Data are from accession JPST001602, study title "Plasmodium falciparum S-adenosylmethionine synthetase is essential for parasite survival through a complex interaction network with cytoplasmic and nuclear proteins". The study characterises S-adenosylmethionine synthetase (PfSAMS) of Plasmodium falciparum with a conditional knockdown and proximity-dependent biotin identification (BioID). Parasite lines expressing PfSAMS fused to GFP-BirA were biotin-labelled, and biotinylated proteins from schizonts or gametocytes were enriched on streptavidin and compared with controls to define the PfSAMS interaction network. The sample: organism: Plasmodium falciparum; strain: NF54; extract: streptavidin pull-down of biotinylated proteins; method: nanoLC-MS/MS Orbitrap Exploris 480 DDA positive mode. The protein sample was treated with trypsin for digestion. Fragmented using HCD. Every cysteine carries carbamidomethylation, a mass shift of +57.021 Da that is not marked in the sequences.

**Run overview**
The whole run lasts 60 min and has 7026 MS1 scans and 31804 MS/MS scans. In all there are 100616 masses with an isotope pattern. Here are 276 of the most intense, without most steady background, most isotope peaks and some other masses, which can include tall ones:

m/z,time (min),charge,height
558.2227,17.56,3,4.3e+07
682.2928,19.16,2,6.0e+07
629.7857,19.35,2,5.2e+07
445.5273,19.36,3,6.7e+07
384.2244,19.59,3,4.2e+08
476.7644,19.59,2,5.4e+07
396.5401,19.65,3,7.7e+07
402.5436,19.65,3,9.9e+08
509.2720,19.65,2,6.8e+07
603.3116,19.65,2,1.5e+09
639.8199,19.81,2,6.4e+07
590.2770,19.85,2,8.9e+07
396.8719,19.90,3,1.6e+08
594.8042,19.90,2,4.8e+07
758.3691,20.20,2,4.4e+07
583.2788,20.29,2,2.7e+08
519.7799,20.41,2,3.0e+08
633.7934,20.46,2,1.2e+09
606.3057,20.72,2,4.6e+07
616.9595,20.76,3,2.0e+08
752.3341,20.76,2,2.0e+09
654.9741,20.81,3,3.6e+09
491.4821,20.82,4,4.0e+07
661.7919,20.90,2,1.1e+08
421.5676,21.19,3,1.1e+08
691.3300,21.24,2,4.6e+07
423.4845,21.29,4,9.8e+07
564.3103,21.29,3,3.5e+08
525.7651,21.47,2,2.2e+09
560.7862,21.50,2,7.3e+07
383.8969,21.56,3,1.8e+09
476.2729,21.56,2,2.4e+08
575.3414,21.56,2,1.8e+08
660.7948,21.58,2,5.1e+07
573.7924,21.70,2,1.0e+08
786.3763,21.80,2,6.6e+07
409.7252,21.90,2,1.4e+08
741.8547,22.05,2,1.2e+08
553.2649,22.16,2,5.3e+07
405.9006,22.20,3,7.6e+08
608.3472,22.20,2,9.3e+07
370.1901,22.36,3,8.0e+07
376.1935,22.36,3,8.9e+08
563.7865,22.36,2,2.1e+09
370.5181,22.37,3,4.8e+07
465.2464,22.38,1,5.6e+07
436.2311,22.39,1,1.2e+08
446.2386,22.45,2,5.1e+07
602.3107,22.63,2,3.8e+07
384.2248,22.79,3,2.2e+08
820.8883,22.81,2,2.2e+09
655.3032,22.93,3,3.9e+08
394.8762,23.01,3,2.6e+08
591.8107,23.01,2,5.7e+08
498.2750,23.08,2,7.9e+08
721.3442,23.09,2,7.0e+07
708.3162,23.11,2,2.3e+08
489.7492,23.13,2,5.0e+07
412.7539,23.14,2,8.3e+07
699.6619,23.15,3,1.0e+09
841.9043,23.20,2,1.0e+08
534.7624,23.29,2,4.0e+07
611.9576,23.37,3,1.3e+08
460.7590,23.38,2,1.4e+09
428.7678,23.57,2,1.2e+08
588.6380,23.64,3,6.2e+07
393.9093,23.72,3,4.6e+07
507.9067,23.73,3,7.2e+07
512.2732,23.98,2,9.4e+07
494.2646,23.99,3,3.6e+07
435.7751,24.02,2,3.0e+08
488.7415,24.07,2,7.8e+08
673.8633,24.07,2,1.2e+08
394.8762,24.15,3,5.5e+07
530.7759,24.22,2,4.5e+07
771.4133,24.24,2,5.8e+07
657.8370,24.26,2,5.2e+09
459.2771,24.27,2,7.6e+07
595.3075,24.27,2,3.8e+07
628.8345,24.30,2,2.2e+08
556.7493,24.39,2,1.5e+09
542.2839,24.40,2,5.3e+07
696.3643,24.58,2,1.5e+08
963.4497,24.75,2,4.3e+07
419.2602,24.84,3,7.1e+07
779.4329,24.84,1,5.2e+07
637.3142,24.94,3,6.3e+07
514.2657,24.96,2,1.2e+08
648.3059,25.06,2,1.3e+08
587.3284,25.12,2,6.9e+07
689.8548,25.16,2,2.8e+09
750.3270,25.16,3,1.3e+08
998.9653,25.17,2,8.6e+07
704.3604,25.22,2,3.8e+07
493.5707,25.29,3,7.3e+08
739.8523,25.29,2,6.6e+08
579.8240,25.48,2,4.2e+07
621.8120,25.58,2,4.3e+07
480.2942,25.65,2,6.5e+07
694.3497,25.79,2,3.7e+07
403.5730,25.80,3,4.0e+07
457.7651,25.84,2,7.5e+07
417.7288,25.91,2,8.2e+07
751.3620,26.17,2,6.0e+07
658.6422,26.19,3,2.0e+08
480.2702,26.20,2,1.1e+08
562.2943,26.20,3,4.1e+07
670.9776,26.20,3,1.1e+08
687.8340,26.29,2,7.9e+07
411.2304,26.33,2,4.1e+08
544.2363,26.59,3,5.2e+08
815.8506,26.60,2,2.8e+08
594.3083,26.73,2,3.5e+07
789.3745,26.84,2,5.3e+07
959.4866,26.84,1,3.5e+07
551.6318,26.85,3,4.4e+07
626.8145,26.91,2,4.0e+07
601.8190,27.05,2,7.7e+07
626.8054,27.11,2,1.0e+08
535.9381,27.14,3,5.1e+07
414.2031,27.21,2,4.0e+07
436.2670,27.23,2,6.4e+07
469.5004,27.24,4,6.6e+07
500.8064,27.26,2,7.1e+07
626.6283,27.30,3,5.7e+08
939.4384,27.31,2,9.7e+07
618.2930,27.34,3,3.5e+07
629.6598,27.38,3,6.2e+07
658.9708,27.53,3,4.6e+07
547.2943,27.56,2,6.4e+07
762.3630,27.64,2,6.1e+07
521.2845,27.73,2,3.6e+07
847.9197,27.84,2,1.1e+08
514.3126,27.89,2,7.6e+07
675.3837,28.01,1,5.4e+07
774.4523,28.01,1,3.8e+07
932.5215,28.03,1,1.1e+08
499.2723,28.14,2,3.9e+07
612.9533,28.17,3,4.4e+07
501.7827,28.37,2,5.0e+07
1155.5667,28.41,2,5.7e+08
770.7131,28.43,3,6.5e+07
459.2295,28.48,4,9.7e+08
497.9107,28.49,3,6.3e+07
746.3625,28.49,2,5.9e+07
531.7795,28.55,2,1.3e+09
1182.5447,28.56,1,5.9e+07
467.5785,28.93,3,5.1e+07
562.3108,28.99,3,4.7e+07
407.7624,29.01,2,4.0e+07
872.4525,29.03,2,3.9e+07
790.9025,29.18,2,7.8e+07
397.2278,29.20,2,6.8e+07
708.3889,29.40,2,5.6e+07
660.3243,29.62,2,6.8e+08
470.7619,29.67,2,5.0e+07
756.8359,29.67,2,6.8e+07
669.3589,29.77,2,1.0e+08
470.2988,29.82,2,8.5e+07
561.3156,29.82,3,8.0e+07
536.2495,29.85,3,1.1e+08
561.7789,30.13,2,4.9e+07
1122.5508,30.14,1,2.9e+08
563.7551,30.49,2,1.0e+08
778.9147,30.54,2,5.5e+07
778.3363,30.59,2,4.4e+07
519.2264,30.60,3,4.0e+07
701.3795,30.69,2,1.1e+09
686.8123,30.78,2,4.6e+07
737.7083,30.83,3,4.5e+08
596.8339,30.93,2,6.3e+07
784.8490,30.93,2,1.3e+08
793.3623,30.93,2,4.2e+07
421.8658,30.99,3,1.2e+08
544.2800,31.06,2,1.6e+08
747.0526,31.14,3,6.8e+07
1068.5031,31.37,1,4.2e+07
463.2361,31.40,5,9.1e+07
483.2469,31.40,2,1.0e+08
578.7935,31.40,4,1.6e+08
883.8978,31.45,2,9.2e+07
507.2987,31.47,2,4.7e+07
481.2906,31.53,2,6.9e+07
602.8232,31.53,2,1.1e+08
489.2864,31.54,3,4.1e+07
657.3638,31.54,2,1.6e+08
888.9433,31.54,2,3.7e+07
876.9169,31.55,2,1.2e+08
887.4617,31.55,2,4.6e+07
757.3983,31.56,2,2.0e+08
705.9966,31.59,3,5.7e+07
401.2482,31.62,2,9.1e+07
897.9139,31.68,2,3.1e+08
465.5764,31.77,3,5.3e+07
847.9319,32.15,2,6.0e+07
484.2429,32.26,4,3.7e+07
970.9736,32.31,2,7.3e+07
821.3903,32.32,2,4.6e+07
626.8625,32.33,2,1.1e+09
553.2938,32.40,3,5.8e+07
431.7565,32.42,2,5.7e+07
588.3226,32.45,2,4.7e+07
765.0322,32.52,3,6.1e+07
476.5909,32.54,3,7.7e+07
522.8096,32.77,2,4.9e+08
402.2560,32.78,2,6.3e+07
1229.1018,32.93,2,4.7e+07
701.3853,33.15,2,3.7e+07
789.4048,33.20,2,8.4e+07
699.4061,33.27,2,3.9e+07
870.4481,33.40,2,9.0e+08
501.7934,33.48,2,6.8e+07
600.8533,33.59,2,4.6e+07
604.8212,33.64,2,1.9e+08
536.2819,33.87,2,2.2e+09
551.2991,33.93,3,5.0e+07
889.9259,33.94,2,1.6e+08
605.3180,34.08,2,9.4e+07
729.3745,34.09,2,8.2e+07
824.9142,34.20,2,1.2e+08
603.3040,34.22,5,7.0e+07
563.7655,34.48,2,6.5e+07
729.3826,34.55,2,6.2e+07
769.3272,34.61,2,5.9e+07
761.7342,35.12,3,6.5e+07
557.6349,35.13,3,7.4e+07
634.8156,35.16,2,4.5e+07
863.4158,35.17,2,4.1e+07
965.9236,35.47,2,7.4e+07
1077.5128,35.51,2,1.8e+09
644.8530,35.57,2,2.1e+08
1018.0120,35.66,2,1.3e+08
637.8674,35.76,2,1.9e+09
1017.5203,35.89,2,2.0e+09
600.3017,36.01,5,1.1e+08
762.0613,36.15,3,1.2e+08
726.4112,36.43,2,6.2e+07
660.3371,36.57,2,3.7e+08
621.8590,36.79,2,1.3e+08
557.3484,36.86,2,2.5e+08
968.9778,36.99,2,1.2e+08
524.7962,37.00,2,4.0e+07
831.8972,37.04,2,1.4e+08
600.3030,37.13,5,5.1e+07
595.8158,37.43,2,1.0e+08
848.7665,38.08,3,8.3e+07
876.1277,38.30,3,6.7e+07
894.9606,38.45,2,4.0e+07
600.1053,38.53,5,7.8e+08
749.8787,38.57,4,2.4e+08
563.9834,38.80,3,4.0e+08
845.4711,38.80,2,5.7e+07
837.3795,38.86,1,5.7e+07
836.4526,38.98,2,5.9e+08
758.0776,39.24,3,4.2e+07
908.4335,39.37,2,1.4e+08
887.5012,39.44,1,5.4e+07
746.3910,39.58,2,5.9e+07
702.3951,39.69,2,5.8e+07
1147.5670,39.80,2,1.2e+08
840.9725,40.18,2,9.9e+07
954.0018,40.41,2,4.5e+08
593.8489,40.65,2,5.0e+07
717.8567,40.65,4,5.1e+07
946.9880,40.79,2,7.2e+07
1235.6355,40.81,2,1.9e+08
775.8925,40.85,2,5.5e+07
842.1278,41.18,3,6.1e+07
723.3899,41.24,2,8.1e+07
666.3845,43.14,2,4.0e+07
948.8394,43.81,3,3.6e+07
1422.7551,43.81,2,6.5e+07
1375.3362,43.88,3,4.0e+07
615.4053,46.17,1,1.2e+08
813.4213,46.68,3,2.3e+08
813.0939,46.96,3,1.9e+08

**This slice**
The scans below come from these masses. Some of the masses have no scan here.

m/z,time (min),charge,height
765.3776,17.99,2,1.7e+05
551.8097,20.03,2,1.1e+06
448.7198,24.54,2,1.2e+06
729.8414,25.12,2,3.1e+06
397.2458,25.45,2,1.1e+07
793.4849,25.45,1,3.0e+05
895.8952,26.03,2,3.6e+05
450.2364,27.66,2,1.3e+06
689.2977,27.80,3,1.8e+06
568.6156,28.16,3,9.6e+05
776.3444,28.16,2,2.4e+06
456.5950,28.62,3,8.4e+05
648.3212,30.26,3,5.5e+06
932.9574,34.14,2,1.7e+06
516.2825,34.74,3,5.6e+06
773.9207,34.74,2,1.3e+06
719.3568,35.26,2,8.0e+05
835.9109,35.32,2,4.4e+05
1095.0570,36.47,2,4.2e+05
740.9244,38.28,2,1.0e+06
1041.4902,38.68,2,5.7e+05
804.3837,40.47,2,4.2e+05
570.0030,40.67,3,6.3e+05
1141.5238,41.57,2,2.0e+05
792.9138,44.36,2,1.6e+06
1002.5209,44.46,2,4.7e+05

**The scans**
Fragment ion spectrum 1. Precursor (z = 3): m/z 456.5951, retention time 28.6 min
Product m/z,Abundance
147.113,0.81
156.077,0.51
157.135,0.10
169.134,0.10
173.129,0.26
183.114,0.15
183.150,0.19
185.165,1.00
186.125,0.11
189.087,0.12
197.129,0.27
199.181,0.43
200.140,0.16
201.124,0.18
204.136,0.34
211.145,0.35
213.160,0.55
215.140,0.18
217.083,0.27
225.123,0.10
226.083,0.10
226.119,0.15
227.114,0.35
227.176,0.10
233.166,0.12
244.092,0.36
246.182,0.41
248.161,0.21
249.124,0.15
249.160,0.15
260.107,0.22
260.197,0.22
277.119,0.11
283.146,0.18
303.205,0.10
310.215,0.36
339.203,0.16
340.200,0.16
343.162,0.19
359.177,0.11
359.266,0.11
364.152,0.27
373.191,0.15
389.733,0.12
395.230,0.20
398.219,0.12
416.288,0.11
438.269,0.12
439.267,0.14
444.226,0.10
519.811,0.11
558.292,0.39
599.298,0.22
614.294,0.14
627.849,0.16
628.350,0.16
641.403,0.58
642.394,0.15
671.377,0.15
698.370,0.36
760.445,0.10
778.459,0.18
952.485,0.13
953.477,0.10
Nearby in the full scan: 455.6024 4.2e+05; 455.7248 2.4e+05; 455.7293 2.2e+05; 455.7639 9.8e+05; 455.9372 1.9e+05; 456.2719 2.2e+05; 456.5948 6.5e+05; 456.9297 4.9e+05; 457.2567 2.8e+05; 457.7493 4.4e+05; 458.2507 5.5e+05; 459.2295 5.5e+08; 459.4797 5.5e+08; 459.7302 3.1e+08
Peptide call: LSEFLHPQLVGK, probability 0.99
Assignments:
y1	147.113
a2	173.129
b2-H2O	183.114
y2-H2O	186.125
b2	201.124
y2	204.136
y3	303.205
int PQL	339.203
int SEF	364.152
y7(2+)	389.733
int FLH	398.219
y4	416.288
y9(2+)	519.811
y11(2+)	627.849
y11(2+) iso1	628.350
y6	641.403
y7	778.459
b8	952.485

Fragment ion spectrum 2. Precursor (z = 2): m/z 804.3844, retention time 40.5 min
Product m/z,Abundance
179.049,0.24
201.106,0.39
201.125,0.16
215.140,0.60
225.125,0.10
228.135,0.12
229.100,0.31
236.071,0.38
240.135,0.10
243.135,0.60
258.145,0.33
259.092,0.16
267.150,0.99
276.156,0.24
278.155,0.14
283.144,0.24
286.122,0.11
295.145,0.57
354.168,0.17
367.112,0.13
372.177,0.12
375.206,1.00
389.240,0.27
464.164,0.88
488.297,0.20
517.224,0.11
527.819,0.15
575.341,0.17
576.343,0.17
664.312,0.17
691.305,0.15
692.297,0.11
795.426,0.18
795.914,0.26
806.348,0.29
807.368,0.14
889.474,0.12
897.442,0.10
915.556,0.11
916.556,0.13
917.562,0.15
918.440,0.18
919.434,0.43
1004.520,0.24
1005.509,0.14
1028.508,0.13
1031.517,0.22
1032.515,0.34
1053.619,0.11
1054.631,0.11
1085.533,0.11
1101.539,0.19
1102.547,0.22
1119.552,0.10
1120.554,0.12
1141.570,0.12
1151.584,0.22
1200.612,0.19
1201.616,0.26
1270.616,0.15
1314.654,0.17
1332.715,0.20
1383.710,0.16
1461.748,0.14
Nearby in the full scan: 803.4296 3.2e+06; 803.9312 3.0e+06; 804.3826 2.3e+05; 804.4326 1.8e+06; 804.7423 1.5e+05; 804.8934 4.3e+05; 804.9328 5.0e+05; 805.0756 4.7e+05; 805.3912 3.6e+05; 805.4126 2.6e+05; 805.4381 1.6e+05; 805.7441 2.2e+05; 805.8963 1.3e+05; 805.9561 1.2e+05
Peptide call: DKNDILNFAIPMGC, probability 0.75; another sequence or form, probability 0.25
Assignments:
y1	179.049
y2	236.071
y3	367.112
y4	464.164
b9	1031.517

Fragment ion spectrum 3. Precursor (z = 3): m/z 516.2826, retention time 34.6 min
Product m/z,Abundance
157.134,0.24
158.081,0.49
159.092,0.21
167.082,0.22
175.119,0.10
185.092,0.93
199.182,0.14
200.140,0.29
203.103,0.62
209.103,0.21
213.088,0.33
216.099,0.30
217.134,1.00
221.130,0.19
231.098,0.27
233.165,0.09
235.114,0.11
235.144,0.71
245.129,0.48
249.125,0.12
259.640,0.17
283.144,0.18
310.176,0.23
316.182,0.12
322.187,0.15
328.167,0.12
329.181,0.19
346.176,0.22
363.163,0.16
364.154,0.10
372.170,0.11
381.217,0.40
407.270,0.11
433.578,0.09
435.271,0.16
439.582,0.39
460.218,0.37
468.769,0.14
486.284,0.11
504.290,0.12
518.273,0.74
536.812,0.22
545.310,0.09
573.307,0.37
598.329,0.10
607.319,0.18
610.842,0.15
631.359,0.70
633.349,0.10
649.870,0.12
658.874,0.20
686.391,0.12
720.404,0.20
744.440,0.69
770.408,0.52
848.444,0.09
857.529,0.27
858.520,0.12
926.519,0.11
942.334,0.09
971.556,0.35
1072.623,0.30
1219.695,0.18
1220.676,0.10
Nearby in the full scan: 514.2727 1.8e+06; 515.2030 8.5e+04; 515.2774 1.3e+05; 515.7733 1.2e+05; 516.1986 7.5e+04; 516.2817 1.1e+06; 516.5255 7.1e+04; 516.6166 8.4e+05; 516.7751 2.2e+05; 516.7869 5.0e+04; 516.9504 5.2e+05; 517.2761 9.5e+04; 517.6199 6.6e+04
Peptide call: ETPFTNILIHAYK, probability 0.99
Assignments:
a2	203.103
b2-H2O	213.088
b2	231.098
y4(2+)	259.640
y2	310.176
y5(2+)	316.182
int IHA	322.187
int TPF-H2O	328.167
int TNI	329.181
int TPF	346.176
int HAY	372.170
y3	381.217
int LIHA	435.271
y11(3+)	439.582
int PFTN	460.218
y8(2+)	486.284
y4	518.273
y9(2+)	536.812
int PFTNI	573.307
y5	631.359
y11-H2O(2+)	649.870
y11(2+)	658.874
int PFTNIL	686.391
y6	744.440
y7	857.529
y8	971.556
y9	1072.623
y10	1219.695

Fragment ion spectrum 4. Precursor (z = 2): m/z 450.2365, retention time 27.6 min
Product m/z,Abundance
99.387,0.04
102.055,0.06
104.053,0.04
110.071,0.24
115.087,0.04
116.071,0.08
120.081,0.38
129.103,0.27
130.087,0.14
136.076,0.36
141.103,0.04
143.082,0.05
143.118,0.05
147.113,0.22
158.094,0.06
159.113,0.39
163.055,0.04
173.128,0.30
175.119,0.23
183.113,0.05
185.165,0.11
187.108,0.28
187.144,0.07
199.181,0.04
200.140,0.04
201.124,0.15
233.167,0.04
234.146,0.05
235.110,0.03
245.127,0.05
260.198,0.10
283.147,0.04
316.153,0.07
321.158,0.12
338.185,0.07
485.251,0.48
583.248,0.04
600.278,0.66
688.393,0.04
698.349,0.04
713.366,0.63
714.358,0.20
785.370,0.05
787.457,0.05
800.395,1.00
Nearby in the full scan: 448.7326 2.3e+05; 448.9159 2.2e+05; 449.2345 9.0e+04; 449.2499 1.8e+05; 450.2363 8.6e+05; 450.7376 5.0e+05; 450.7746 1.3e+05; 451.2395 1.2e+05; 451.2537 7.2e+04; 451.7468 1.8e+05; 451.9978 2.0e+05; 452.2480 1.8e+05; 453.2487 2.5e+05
Peptide call: VSIDFYR, probability 0.99
Assignments:
immonium F	120.081
immonium Y	136.076
y1-NH3	158.094
a2	159.113
int SI-CO	173.128
y1	175.119
int SI-H2O	183.113
b2	187.108
int SI	201.124
int SID	316.153
y2-NH3	321.158
y2	338.185
y3	485.251
y4-NH3	583.248
y4	600.278
y5	713.366
y6	800.395

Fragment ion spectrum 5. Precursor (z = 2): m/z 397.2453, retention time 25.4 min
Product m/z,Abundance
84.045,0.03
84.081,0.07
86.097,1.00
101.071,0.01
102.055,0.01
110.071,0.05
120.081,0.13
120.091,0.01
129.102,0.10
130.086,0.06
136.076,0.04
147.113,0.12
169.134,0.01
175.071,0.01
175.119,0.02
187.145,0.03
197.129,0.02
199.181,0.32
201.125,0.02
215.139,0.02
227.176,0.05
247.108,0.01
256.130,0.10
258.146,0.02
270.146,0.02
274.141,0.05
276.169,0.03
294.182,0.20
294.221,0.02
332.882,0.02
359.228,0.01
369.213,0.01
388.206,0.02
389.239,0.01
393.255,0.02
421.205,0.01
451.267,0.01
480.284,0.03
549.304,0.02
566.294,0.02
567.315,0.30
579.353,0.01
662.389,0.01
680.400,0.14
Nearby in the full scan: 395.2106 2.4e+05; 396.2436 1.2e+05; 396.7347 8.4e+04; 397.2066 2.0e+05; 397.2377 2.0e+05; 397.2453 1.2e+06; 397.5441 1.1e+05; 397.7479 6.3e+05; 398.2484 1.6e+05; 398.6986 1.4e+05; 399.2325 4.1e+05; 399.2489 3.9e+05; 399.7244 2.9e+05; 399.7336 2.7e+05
Peptide call: IISSVFK, probability 0.98
Assignments:
immonium K-NH3	84.081
immonium L/I	86.097
immonium F	120.081
y1-H2O	129.102
y1-NH3	130.086
y1	147.113
int SS	175.071
a2	199.181
int IS	201.125
b2	227.176
int SSV-H2O	256.130
int SSV	274.141
y2-H2O	276.169
y2	294.182
y3	393.255
y4	480.284
y5-H2O	549.304
y5	567.315
y6-H2O	662.389
y6	680.400

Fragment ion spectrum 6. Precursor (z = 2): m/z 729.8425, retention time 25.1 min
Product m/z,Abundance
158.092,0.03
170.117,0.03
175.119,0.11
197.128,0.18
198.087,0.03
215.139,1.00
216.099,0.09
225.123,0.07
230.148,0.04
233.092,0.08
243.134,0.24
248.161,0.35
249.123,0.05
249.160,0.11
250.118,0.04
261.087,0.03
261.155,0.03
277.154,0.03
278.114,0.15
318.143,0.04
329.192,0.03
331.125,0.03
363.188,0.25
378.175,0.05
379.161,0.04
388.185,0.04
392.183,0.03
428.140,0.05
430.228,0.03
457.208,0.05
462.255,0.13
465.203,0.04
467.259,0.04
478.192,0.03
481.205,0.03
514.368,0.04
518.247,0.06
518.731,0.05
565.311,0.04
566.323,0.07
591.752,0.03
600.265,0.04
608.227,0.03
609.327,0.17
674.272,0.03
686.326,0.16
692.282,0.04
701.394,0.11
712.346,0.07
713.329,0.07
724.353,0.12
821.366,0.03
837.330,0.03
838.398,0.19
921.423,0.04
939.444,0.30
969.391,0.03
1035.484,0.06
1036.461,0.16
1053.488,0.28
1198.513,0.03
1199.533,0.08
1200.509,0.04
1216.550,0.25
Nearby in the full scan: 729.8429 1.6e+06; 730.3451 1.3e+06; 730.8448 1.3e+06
Peptide call: EIYNTNDFVDTK, probability 0.99
Assignments:
int NT-H2O	198.087
a2	215.139
int NT	216.099
b2-H2O	225.123
y2-H2O	230.148
b2	243.134
y2	248.161
int IY-CO	249.160
int YN-CO	250.118
int IY	277.154
int YN	278.114
int TND	331.125
y3	363.188
int YNT	379.161
b3-H2O	388.185
y4	462.255
int TNDF	478.192
y9-H2O(2+)	518.247
y9-NH3(2+)	518.731
y10-NH3(2+)	600.265
y5	609.327
y6	724.353
y7-NH3	821.366
y7	838.398
y8	939.444
y9-H2O	1035.484
y9-NH3	1036.461
y9	1053.488
y10-NH3	1199.533
y10	1216.550

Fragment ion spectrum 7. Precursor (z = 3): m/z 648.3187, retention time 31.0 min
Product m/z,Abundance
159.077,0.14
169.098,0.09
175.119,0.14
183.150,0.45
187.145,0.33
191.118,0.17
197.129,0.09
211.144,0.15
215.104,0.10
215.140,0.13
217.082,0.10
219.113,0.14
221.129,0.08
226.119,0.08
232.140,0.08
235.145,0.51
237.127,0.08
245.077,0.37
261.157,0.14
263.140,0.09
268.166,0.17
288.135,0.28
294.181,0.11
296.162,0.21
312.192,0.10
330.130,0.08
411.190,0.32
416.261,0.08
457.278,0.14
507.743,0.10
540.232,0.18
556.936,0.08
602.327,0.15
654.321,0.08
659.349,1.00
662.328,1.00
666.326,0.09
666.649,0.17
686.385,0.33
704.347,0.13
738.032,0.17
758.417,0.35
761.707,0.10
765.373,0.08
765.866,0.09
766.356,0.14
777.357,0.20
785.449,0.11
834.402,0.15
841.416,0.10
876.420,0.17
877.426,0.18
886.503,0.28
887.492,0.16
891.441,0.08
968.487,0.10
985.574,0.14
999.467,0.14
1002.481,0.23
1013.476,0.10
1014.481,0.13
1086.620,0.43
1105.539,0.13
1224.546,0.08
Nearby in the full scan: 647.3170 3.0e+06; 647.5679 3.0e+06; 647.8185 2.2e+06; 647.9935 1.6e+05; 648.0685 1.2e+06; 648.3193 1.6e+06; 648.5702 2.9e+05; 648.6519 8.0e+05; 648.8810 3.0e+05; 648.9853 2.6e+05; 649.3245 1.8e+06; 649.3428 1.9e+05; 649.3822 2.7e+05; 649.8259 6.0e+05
Peptide call: YVDVDFVHYYNAPVNK, probability 0.70; another sequence or form, probability 0.30
Assignments:
a2	235.145
y2	261.157
b2	263.140
y4	457.278
y8	968.487
y9	1105.539

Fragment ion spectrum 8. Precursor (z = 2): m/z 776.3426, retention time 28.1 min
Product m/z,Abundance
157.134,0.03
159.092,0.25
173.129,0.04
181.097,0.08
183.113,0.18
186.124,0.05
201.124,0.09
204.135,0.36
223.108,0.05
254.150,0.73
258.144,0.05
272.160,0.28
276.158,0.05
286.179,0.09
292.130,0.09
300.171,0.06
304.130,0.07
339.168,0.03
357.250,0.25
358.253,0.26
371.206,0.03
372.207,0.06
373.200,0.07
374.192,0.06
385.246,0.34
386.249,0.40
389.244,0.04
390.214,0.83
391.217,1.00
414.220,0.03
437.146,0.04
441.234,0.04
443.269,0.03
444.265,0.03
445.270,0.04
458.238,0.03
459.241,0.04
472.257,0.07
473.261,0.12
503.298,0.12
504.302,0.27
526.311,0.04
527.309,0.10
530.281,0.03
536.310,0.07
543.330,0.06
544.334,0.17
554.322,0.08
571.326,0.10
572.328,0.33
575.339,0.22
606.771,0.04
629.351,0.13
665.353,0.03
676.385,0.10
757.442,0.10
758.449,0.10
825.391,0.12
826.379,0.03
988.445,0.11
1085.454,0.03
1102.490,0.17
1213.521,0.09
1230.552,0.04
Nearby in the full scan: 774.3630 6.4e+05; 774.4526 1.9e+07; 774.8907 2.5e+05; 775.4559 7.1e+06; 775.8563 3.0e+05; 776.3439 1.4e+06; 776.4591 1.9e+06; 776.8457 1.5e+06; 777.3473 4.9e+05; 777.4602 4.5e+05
Peptide call: ASYQNYCEFLEK, probability 0.90
Assignments:
y2-H2O	258.144
y2	276.158
b3-H2O	304.130
y3-NH3	372.207
y3	389.244
y4	536.310
y9-H2O(2+)	606.771
y5	665.353
y6	825.391
y7	988.445
y8-NH3	1085.454
y8	1102.490
y9-NH3	1213.521
y9	1230.552

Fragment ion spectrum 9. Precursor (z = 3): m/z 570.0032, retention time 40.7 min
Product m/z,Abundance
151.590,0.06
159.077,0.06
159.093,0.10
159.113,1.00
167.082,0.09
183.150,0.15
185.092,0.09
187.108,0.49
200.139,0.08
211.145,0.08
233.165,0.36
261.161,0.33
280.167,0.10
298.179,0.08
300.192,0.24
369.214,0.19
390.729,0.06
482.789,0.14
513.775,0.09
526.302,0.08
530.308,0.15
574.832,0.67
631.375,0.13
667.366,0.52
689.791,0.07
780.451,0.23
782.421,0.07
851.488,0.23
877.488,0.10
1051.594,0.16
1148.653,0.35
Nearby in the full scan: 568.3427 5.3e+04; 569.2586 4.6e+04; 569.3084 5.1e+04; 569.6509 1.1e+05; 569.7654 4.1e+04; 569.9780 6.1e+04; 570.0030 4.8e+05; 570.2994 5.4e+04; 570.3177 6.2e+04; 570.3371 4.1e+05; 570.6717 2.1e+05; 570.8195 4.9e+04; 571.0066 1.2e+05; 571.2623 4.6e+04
Peptide call: SVLFLPSLAIHLQNR, probability 0.99
Assignments:
a2	159.113
int PS-H2O	167.082
int LP-CO	183.150
int PS	185.092
b2	187.108
int LP	211.145
int LF-CO	233.165
int LF	261.161
int LPS-H2O	280.167
int LPS	298.179
b3	300.192
int PSLA	369.214
y6(2+)	390.729
y8(2+)	482.789
y9(2+)	526.302
y4	530.308
y10(2+)	574.832
y11(2+)	631.375
y5	667.366
y6	780.451
y7	851.488
y9	1051.594
y10	1148.653

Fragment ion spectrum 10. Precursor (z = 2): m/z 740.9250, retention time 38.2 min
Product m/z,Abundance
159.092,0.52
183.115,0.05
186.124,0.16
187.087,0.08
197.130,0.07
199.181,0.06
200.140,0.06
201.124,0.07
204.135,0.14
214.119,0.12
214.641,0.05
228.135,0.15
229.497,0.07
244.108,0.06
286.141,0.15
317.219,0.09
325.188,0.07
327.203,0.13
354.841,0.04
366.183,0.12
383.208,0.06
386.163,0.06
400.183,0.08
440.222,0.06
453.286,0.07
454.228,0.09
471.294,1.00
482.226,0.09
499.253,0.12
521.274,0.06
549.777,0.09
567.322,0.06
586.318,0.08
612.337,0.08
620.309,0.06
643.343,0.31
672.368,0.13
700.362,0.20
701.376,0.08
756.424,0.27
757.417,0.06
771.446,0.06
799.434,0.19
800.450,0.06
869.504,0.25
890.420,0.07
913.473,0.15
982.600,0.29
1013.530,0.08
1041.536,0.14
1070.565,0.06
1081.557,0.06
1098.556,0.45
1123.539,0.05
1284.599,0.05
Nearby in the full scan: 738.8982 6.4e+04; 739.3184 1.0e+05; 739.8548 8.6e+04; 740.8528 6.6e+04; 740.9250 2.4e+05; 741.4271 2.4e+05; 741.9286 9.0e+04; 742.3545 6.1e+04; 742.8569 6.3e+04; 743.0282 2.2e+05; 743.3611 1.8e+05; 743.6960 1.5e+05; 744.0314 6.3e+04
Peptide call: GDINVLLLGDPGLGK, probability 0.99
Assignments:
y2-H2O	186.124
int IN-CO	200.140
y2	204.135
int NV	214.119
int IN	228.135
b3	286.141
y3	317.219
int PGLG	325.188
int INV	327.203
b4	400.183
y5	471.294
b5-NH3	482.226
b5	499.253
y6	586.318
b6	612.337
y7	643.343
y8	756.424
y9	869.504
y10	982.600

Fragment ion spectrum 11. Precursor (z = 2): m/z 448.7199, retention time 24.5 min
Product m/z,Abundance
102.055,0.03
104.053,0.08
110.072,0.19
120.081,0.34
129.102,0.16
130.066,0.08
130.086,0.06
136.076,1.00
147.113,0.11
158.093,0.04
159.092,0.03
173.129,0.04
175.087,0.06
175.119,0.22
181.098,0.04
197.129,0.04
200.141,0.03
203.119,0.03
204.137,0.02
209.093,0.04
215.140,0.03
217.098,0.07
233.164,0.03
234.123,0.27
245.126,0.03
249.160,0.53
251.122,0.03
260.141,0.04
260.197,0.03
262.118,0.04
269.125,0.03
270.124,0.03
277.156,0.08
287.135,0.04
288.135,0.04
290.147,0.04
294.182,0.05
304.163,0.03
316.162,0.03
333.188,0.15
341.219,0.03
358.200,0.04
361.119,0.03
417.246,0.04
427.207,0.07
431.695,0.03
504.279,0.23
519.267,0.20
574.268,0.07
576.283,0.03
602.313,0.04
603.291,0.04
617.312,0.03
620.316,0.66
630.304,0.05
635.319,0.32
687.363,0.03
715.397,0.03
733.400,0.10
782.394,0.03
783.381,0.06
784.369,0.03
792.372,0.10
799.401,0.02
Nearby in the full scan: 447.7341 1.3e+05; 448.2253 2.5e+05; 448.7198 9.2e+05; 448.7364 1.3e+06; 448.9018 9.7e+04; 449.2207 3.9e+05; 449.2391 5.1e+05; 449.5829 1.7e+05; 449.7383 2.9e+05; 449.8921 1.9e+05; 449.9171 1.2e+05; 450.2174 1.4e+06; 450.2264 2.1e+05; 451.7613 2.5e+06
Peptide call: NFMSIER, probability 0.99
Assignments:
immonium E	102.055
immonium M	104.053
immonium F	120.081
y1-NH3	158.093
y1	175.119
a2	234.123
b2	262.118
y2-NH3	287.135
y2	304.163
y3	417.246
y4	504.279
y5-H2O	617.312
y5	635.319
y6	782.394

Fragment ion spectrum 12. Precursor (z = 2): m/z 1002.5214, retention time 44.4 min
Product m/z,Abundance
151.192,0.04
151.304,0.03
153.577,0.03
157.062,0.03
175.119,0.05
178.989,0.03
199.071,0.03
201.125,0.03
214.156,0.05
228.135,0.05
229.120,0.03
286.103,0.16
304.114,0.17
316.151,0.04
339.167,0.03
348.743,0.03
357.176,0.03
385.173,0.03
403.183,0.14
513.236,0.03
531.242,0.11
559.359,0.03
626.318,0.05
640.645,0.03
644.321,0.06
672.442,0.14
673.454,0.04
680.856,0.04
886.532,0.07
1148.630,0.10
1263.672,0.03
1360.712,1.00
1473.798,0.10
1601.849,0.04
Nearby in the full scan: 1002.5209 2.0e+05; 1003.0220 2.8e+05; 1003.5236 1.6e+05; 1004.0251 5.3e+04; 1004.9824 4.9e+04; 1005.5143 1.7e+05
Peptide call: SSEVQIPDFDVDLGTILR, probability 0.99
Assignments:
b2-H2O	157.062
y1	175.119
int EV-CO	201.125
int VQ	228.135
int EV	229.120
b3-H2O	286.103
b3	304.114
int SEV	316.151
int EVQ-H2O	339.167
int EVQ	357.176
b4-H2O	385.173
b4	403.183
b5-H2O	513.236
b5	531.242
y5	559.359
b6-H2O	626.318
b6	644.321
y6	672.442
y12(2+)	680.856
y8	886.532
y10	1148.630
y11	1263.672
y12	1360.712
y13	1473.798
y14	1601.849

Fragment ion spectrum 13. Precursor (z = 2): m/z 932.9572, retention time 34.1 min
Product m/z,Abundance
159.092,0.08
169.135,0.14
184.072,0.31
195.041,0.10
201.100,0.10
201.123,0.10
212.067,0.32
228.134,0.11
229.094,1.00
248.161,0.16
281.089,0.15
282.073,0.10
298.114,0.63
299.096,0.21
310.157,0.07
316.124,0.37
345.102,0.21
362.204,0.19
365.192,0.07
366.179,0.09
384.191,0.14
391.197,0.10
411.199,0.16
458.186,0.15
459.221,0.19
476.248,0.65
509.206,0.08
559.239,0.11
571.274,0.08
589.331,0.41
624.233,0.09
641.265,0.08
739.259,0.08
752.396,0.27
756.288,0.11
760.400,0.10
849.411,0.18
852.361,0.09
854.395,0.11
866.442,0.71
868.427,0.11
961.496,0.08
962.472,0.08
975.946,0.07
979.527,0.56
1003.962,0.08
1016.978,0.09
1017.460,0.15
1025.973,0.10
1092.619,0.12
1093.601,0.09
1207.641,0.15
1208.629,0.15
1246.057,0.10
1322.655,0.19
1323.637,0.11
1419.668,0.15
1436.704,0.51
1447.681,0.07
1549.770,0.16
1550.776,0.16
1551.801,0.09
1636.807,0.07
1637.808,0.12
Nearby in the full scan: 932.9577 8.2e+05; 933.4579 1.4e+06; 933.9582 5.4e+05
Peptide call: NNSLNDDIINYINNTK, probability 0.99
Assignments:
a2	201.100
int SL	201.123
b2-NH3	212.067
int LN	228.134
b2	229.094
y2	248.161
b3-H2O	298.114
b3-NH3	299.096
b3	316.124
y3	362.204
int INY	391.197
b4-H2O	411.199
int LNDD	458.186
y4-NH3	459.221
y4	476.248
y5	589.331
b6-NH3	641.265
y6	752.396
b7-NH3	756.288
y7-NH3	849.411
y7	866.442
y8-H2O	961.496
y8	979.527
y9	1092.619
y10	1207.641
y11	1322.655
y12-NH3	1419.668
y12	1436.704
y13	1549.770
y13 iso1	1550.776
y14	1636.807
y14 iso1	1637.808

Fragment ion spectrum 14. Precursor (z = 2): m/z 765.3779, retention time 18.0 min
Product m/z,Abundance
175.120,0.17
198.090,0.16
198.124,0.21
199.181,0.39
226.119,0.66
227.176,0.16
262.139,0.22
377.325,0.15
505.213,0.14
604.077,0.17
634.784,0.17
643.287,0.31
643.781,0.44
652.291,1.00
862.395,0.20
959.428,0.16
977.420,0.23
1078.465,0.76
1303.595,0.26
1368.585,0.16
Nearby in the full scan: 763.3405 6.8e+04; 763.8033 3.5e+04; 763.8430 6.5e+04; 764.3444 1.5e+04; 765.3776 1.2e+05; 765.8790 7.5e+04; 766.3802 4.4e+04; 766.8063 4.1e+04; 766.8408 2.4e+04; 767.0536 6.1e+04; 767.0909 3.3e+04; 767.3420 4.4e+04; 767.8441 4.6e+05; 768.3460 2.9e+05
Peptide call: LLPQTDQTQENDK, probability 0.90
Assignments:
int PQ-CO	198.124
a2	199.181
int PQ	226.119
b2	227.176
y2	262.139
y11-H2O(2+)	643.287
y11-NH3(2+)	643.781
y11(2+)	652.291
y7	862.395
y8	977.420
y9	1078.465
y11	1303.595

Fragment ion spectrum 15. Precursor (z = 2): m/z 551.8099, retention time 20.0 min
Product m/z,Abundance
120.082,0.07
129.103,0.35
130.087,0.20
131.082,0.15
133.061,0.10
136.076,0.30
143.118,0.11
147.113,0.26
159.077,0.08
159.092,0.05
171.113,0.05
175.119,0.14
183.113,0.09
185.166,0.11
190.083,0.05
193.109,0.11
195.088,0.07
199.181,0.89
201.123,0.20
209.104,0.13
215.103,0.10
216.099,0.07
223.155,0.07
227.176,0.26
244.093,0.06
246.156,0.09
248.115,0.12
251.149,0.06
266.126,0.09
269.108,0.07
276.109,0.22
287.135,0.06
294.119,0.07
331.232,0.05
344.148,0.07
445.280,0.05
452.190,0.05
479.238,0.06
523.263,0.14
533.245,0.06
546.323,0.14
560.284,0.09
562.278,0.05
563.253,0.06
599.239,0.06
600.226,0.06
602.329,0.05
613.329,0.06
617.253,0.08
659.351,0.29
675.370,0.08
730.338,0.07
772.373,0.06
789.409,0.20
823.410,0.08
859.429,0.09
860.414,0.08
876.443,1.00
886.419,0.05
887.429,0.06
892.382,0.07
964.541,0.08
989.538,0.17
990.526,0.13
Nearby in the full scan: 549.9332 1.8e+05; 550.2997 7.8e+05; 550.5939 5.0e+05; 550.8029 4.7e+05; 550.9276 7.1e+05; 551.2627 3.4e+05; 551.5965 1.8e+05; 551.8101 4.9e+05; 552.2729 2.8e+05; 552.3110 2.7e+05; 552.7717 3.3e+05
Peptide call: ILSNETNAIK, probability 0.99
Assignments:
y1-H2O	129.103
y1-NH3	130.087
y1	147.113
int LS-H2O	183.113
a2	199.181
int LS	201.123
int TN	216.099
b2	227.176
int NE	244.093
int TNA	287.135
y3	331.232
y4	445.280
y5	546.323
y6	675.370
b7	772.373
y7	789.409
y8-NH3	859.429
y8	876.443
y9	989.538

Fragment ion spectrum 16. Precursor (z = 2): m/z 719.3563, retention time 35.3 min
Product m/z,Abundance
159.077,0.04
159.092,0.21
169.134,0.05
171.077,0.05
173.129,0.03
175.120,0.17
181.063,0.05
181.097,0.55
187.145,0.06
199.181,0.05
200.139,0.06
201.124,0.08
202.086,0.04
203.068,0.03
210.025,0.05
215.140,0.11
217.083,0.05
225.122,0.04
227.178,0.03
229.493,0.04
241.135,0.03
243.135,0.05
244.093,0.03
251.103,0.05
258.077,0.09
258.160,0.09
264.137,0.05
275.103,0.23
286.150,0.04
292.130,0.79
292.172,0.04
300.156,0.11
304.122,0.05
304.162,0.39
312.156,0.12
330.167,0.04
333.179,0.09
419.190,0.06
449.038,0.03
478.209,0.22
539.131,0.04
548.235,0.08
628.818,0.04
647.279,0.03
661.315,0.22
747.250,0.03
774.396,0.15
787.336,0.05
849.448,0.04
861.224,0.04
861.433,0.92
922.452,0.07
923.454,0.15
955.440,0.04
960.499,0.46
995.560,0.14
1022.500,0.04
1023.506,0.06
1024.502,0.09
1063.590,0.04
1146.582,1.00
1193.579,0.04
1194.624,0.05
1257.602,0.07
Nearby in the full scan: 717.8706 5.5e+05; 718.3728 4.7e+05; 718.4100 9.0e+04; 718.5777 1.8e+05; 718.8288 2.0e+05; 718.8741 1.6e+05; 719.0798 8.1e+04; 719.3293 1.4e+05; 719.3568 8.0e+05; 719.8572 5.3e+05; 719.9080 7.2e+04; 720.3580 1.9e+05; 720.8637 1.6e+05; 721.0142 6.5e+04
Peptide call: YQWVSILEDER, probability 0.99
Assignments:
immonium W	159.092
int SI-CO	173.129
y1	175.120
int IL-CO	199.181
int SI	201.124
int LE-CO	215.140
int LE-H2O	225.122
int IL	227.178
int LE	243.135
a2	264.137
b2-NH3	275.103
y2-H2O	286.150
b2	292.130
y2	304.162
y3	419.190
b3	478.209
y4	548.235
y10-H2O(2+)	628.818
b5-NH3	647.279
y5	661.315
y6	774.396
y7	861.433
y8	960.499
y9	1146.582
y10-NH3	1257.602

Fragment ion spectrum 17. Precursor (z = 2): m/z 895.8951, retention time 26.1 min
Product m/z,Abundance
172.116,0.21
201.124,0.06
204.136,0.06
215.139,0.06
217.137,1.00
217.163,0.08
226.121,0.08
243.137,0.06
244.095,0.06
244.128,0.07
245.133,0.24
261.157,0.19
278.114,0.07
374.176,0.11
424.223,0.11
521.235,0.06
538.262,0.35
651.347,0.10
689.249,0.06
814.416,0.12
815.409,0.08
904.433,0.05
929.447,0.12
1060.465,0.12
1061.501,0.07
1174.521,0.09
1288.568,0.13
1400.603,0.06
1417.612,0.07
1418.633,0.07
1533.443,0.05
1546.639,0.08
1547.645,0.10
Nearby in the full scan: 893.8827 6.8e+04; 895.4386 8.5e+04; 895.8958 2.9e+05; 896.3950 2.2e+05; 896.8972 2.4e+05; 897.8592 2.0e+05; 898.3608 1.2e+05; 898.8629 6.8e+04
Peptide call: MIEENNMDYINYNK, probability 0.99
Assignments:
int IE-CO	215.139
a2	217.137
int IE	243.137
int EN	244.095
y2-NH3	244.128
b2	245.133
y2	261.157
int NY	278.114
b3	374.176
y3	424.223
y4-NH3	521.235
y4	538.262
y5	651.347
y6	814.416
y7	929.447
y8	1060.465
y9	1174.521
y10	1288.568
y11-NH3	1400.603
y11	1417.612
y12	1546.639
y12 iso1	1547.645

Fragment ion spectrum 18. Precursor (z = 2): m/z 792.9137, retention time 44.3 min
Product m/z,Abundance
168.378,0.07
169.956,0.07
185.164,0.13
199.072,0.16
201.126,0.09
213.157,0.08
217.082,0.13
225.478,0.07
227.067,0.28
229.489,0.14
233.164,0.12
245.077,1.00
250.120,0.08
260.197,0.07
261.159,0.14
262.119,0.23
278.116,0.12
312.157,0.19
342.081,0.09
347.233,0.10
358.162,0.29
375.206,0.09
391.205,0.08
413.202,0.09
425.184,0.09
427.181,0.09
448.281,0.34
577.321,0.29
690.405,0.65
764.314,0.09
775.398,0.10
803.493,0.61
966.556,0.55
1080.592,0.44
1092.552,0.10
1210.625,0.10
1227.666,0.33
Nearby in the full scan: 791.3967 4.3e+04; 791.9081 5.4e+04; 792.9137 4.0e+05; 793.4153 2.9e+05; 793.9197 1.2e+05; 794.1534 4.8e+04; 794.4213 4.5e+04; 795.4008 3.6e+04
Peptide call: EDIFNYIIETSIK, probability 0.99
Assignments:
int SI	201.126
a2	217.082
b2-H2O	227.067
int IF-CO	233.164
b2	245.077
int NY-CO	250.120
y2	260.197
int IF	261.159
int FN	262.119
int NY	278.116
y3	347.233
b3	358.162
int IFN	375.206
int FNY	425.184
y4	448.281
y5	577.321
y6	690.405
b6-H2O	764.314
y7	803.493
y8	966.556
y9	1080.592
y10-NH3	1210.625
y10	1227.666

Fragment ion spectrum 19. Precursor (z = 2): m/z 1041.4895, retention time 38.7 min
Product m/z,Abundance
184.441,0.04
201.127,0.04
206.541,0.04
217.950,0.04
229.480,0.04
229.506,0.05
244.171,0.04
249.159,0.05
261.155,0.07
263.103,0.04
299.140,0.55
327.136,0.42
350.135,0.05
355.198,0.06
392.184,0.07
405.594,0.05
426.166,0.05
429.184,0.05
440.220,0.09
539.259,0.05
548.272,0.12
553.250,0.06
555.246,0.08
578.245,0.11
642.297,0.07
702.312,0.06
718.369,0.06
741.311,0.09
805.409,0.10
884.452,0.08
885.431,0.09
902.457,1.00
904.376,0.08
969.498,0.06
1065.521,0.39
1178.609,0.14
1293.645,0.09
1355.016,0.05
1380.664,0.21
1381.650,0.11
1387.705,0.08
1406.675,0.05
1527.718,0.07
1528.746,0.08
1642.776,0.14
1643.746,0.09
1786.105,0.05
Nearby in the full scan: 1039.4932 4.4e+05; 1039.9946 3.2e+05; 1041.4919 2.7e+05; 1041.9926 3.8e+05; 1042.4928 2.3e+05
Peptide call: YYIDFSDLYPSGLSEANK, probability 0.99
Assignments:
y2	261.155
int DF	263.103
a2	299.140
b2	327.136
int DFS	350.135
int PSGL	355.198
int YID	392.184
b3	440.220
y5	548.272
b4	555.246
b5	702.312
y7	718.369
y8	805.409
y9-H2O	884.452
y9-NH3	885.431
y9	902.457
b7	904.376
y10	1065.521
y11	1178.609
y12	1293.645
y13	1380.664
y14	1527.718
y15	1642.776

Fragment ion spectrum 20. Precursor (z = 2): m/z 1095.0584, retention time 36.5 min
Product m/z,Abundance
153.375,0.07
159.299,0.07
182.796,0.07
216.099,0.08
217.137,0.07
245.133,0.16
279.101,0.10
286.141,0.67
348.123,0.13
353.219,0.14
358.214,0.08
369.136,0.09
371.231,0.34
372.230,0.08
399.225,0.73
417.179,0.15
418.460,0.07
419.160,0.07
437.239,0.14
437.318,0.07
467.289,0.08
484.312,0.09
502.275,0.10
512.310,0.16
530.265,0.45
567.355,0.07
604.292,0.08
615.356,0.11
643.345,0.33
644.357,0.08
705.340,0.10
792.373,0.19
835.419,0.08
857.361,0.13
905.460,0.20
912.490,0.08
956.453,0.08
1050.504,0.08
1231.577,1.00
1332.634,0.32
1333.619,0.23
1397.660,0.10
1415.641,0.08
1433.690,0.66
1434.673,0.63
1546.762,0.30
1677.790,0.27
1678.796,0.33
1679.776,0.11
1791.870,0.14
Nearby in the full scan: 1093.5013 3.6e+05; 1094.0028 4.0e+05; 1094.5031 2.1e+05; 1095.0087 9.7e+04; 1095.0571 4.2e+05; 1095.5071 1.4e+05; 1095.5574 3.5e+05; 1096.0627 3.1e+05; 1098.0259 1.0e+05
Peptide call: IDGIIMITTPNDLSTNDVEK, probability 0.99
Assignments:
int TN	216.099
int IM-CO	217.137
int IM	245.133
b3	286.141
int IIM	358.214
a4	371.231
b4	399.225
a5	484.312
b5	512.310
y5	604.292
a6	615.356
b6	643.345
y6	705.340
y7	792.373
y8	905.460
y11	1231.577
y12	1332.634
y13-H2O	1415.641
y13	1433.690
y14	1546.762
y15	1677.790
y15 iso1	1678.796

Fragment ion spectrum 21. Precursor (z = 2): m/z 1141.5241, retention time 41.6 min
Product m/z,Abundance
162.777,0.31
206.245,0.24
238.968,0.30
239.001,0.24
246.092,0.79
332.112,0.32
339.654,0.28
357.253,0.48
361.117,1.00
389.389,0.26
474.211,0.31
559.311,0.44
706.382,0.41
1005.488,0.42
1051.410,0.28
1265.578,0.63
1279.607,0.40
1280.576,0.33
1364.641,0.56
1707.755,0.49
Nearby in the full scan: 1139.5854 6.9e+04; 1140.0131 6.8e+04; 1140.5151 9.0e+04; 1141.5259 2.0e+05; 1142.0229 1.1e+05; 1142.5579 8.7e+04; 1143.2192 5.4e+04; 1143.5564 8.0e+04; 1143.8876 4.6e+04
Peptide call: NMDITDDIVEMNNAFSDPLK, probability 0.90
Assignments:
b2	246.092
int TDD	332.112
y3	357.253
b3	361.117
b4	474.211
y5	559.311
y6	706.382
y9	1005.488
y11	1265.578
y12	1364.641

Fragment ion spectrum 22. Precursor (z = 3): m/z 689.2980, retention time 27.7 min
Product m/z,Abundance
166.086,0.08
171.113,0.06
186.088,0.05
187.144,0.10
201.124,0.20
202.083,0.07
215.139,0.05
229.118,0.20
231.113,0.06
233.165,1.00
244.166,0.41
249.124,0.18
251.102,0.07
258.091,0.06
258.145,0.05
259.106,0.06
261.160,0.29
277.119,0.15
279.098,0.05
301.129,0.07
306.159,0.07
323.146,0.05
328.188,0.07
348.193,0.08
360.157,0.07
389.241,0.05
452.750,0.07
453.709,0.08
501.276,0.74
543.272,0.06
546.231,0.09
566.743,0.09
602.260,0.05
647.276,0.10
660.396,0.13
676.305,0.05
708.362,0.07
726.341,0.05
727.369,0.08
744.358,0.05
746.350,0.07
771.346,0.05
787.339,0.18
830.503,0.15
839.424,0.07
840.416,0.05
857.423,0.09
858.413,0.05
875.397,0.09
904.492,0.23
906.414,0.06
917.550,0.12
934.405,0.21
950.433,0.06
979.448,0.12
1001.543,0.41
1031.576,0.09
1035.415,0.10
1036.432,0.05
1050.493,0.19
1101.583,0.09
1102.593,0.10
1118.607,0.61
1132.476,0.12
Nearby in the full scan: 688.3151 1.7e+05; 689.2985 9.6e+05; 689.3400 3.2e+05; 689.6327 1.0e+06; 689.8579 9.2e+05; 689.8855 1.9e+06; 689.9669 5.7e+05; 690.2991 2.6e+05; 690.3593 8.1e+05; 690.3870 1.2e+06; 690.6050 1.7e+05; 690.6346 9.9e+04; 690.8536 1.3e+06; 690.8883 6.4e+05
Peptide call: YDSVHGQFPCEVTHADGF, probability 0.90
Assignments:
y1	166.086
a2	251.102
b2	279.098
y5	546.231
y10(2+)	566.743
b5	602.260
y6	647.276
y7	746.350
b7	787.339
y8	875.397
a8	906.414
b8	934.405
y9	1035.415
y10	1132.476

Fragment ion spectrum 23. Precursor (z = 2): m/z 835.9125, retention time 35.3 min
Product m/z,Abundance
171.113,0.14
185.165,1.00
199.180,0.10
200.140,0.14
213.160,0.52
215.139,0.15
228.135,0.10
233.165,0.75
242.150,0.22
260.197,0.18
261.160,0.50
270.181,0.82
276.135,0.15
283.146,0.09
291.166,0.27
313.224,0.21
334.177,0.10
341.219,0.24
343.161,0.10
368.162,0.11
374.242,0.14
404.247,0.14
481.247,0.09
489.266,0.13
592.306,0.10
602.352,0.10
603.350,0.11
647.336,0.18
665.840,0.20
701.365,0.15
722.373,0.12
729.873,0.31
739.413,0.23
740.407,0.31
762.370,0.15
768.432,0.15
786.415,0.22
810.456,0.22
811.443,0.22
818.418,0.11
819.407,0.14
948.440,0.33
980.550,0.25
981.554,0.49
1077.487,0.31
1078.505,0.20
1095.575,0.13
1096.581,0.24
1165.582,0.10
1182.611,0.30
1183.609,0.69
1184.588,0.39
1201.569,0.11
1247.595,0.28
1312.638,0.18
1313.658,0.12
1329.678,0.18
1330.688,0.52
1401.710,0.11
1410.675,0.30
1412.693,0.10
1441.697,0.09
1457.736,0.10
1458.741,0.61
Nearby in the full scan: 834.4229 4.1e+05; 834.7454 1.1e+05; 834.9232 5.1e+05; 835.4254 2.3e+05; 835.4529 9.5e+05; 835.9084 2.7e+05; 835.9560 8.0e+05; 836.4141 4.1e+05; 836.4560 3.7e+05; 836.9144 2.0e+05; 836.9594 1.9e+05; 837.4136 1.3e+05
Peptide call: IFYGIEWDNEISGK, probability 0.99
Assignments:
a2	233.165
b2	261.160
y3	291.166
int YGI	334.177
int FYG	368.162
y4	404.247
b4	481.247
y6	647.336
y7	762.370
y8	948.440
y9	1077.487
y11	1247.595
y12	1410.675

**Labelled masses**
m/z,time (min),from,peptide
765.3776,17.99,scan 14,LLPQTDQTQENDK
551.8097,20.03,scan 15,ILSNETNAIK
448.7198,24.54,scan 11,NFMSIER
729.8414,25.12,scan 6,EIYNTNDFVDTK
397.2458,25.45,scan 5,IISSVFK
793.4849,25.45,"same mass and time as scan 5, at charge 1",IISSVFK
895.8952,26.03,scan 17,MIEENNMDYINYNK
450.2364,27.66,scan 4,VSIDFYR
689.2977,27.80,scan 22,YDSVHGQFPCEVTHADGF
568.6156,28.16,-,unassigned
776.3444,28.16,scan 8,ASYQNYCEFLEK
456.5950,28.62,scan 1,LSEFLHPQLVGK
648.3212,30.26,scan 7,YVDVDFVHYYNAPVNK (uncertain)
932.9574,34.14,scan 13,NNSLNDDIINYINNTK
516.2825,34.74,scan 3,ETPFTNILIHAYK
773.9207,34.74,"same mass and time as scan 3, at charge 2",ETPFTNILIHAYK
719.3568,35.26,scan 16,YQWVSILEDER
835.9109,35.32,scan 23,IFYGIEWDNEISGK
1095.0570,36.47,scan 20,IDGIIMITTPNDLSTNDVEK
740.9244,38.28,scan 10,GDINVLLLGDPGLGK
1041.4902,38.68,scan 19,YYIDFSDLYPSGLSEANK
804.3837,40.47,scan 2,DKNDILNFAIPMGC (uncertain)
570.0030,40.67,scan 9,SVLFLPSLAIHLQNR
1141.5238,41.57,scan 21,NMDITDDIVEMNNAFSDPLK
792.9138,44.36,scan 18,EDIFNYIIETSIK
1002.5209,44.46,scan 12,SSEVQIPDFDVDLGTILR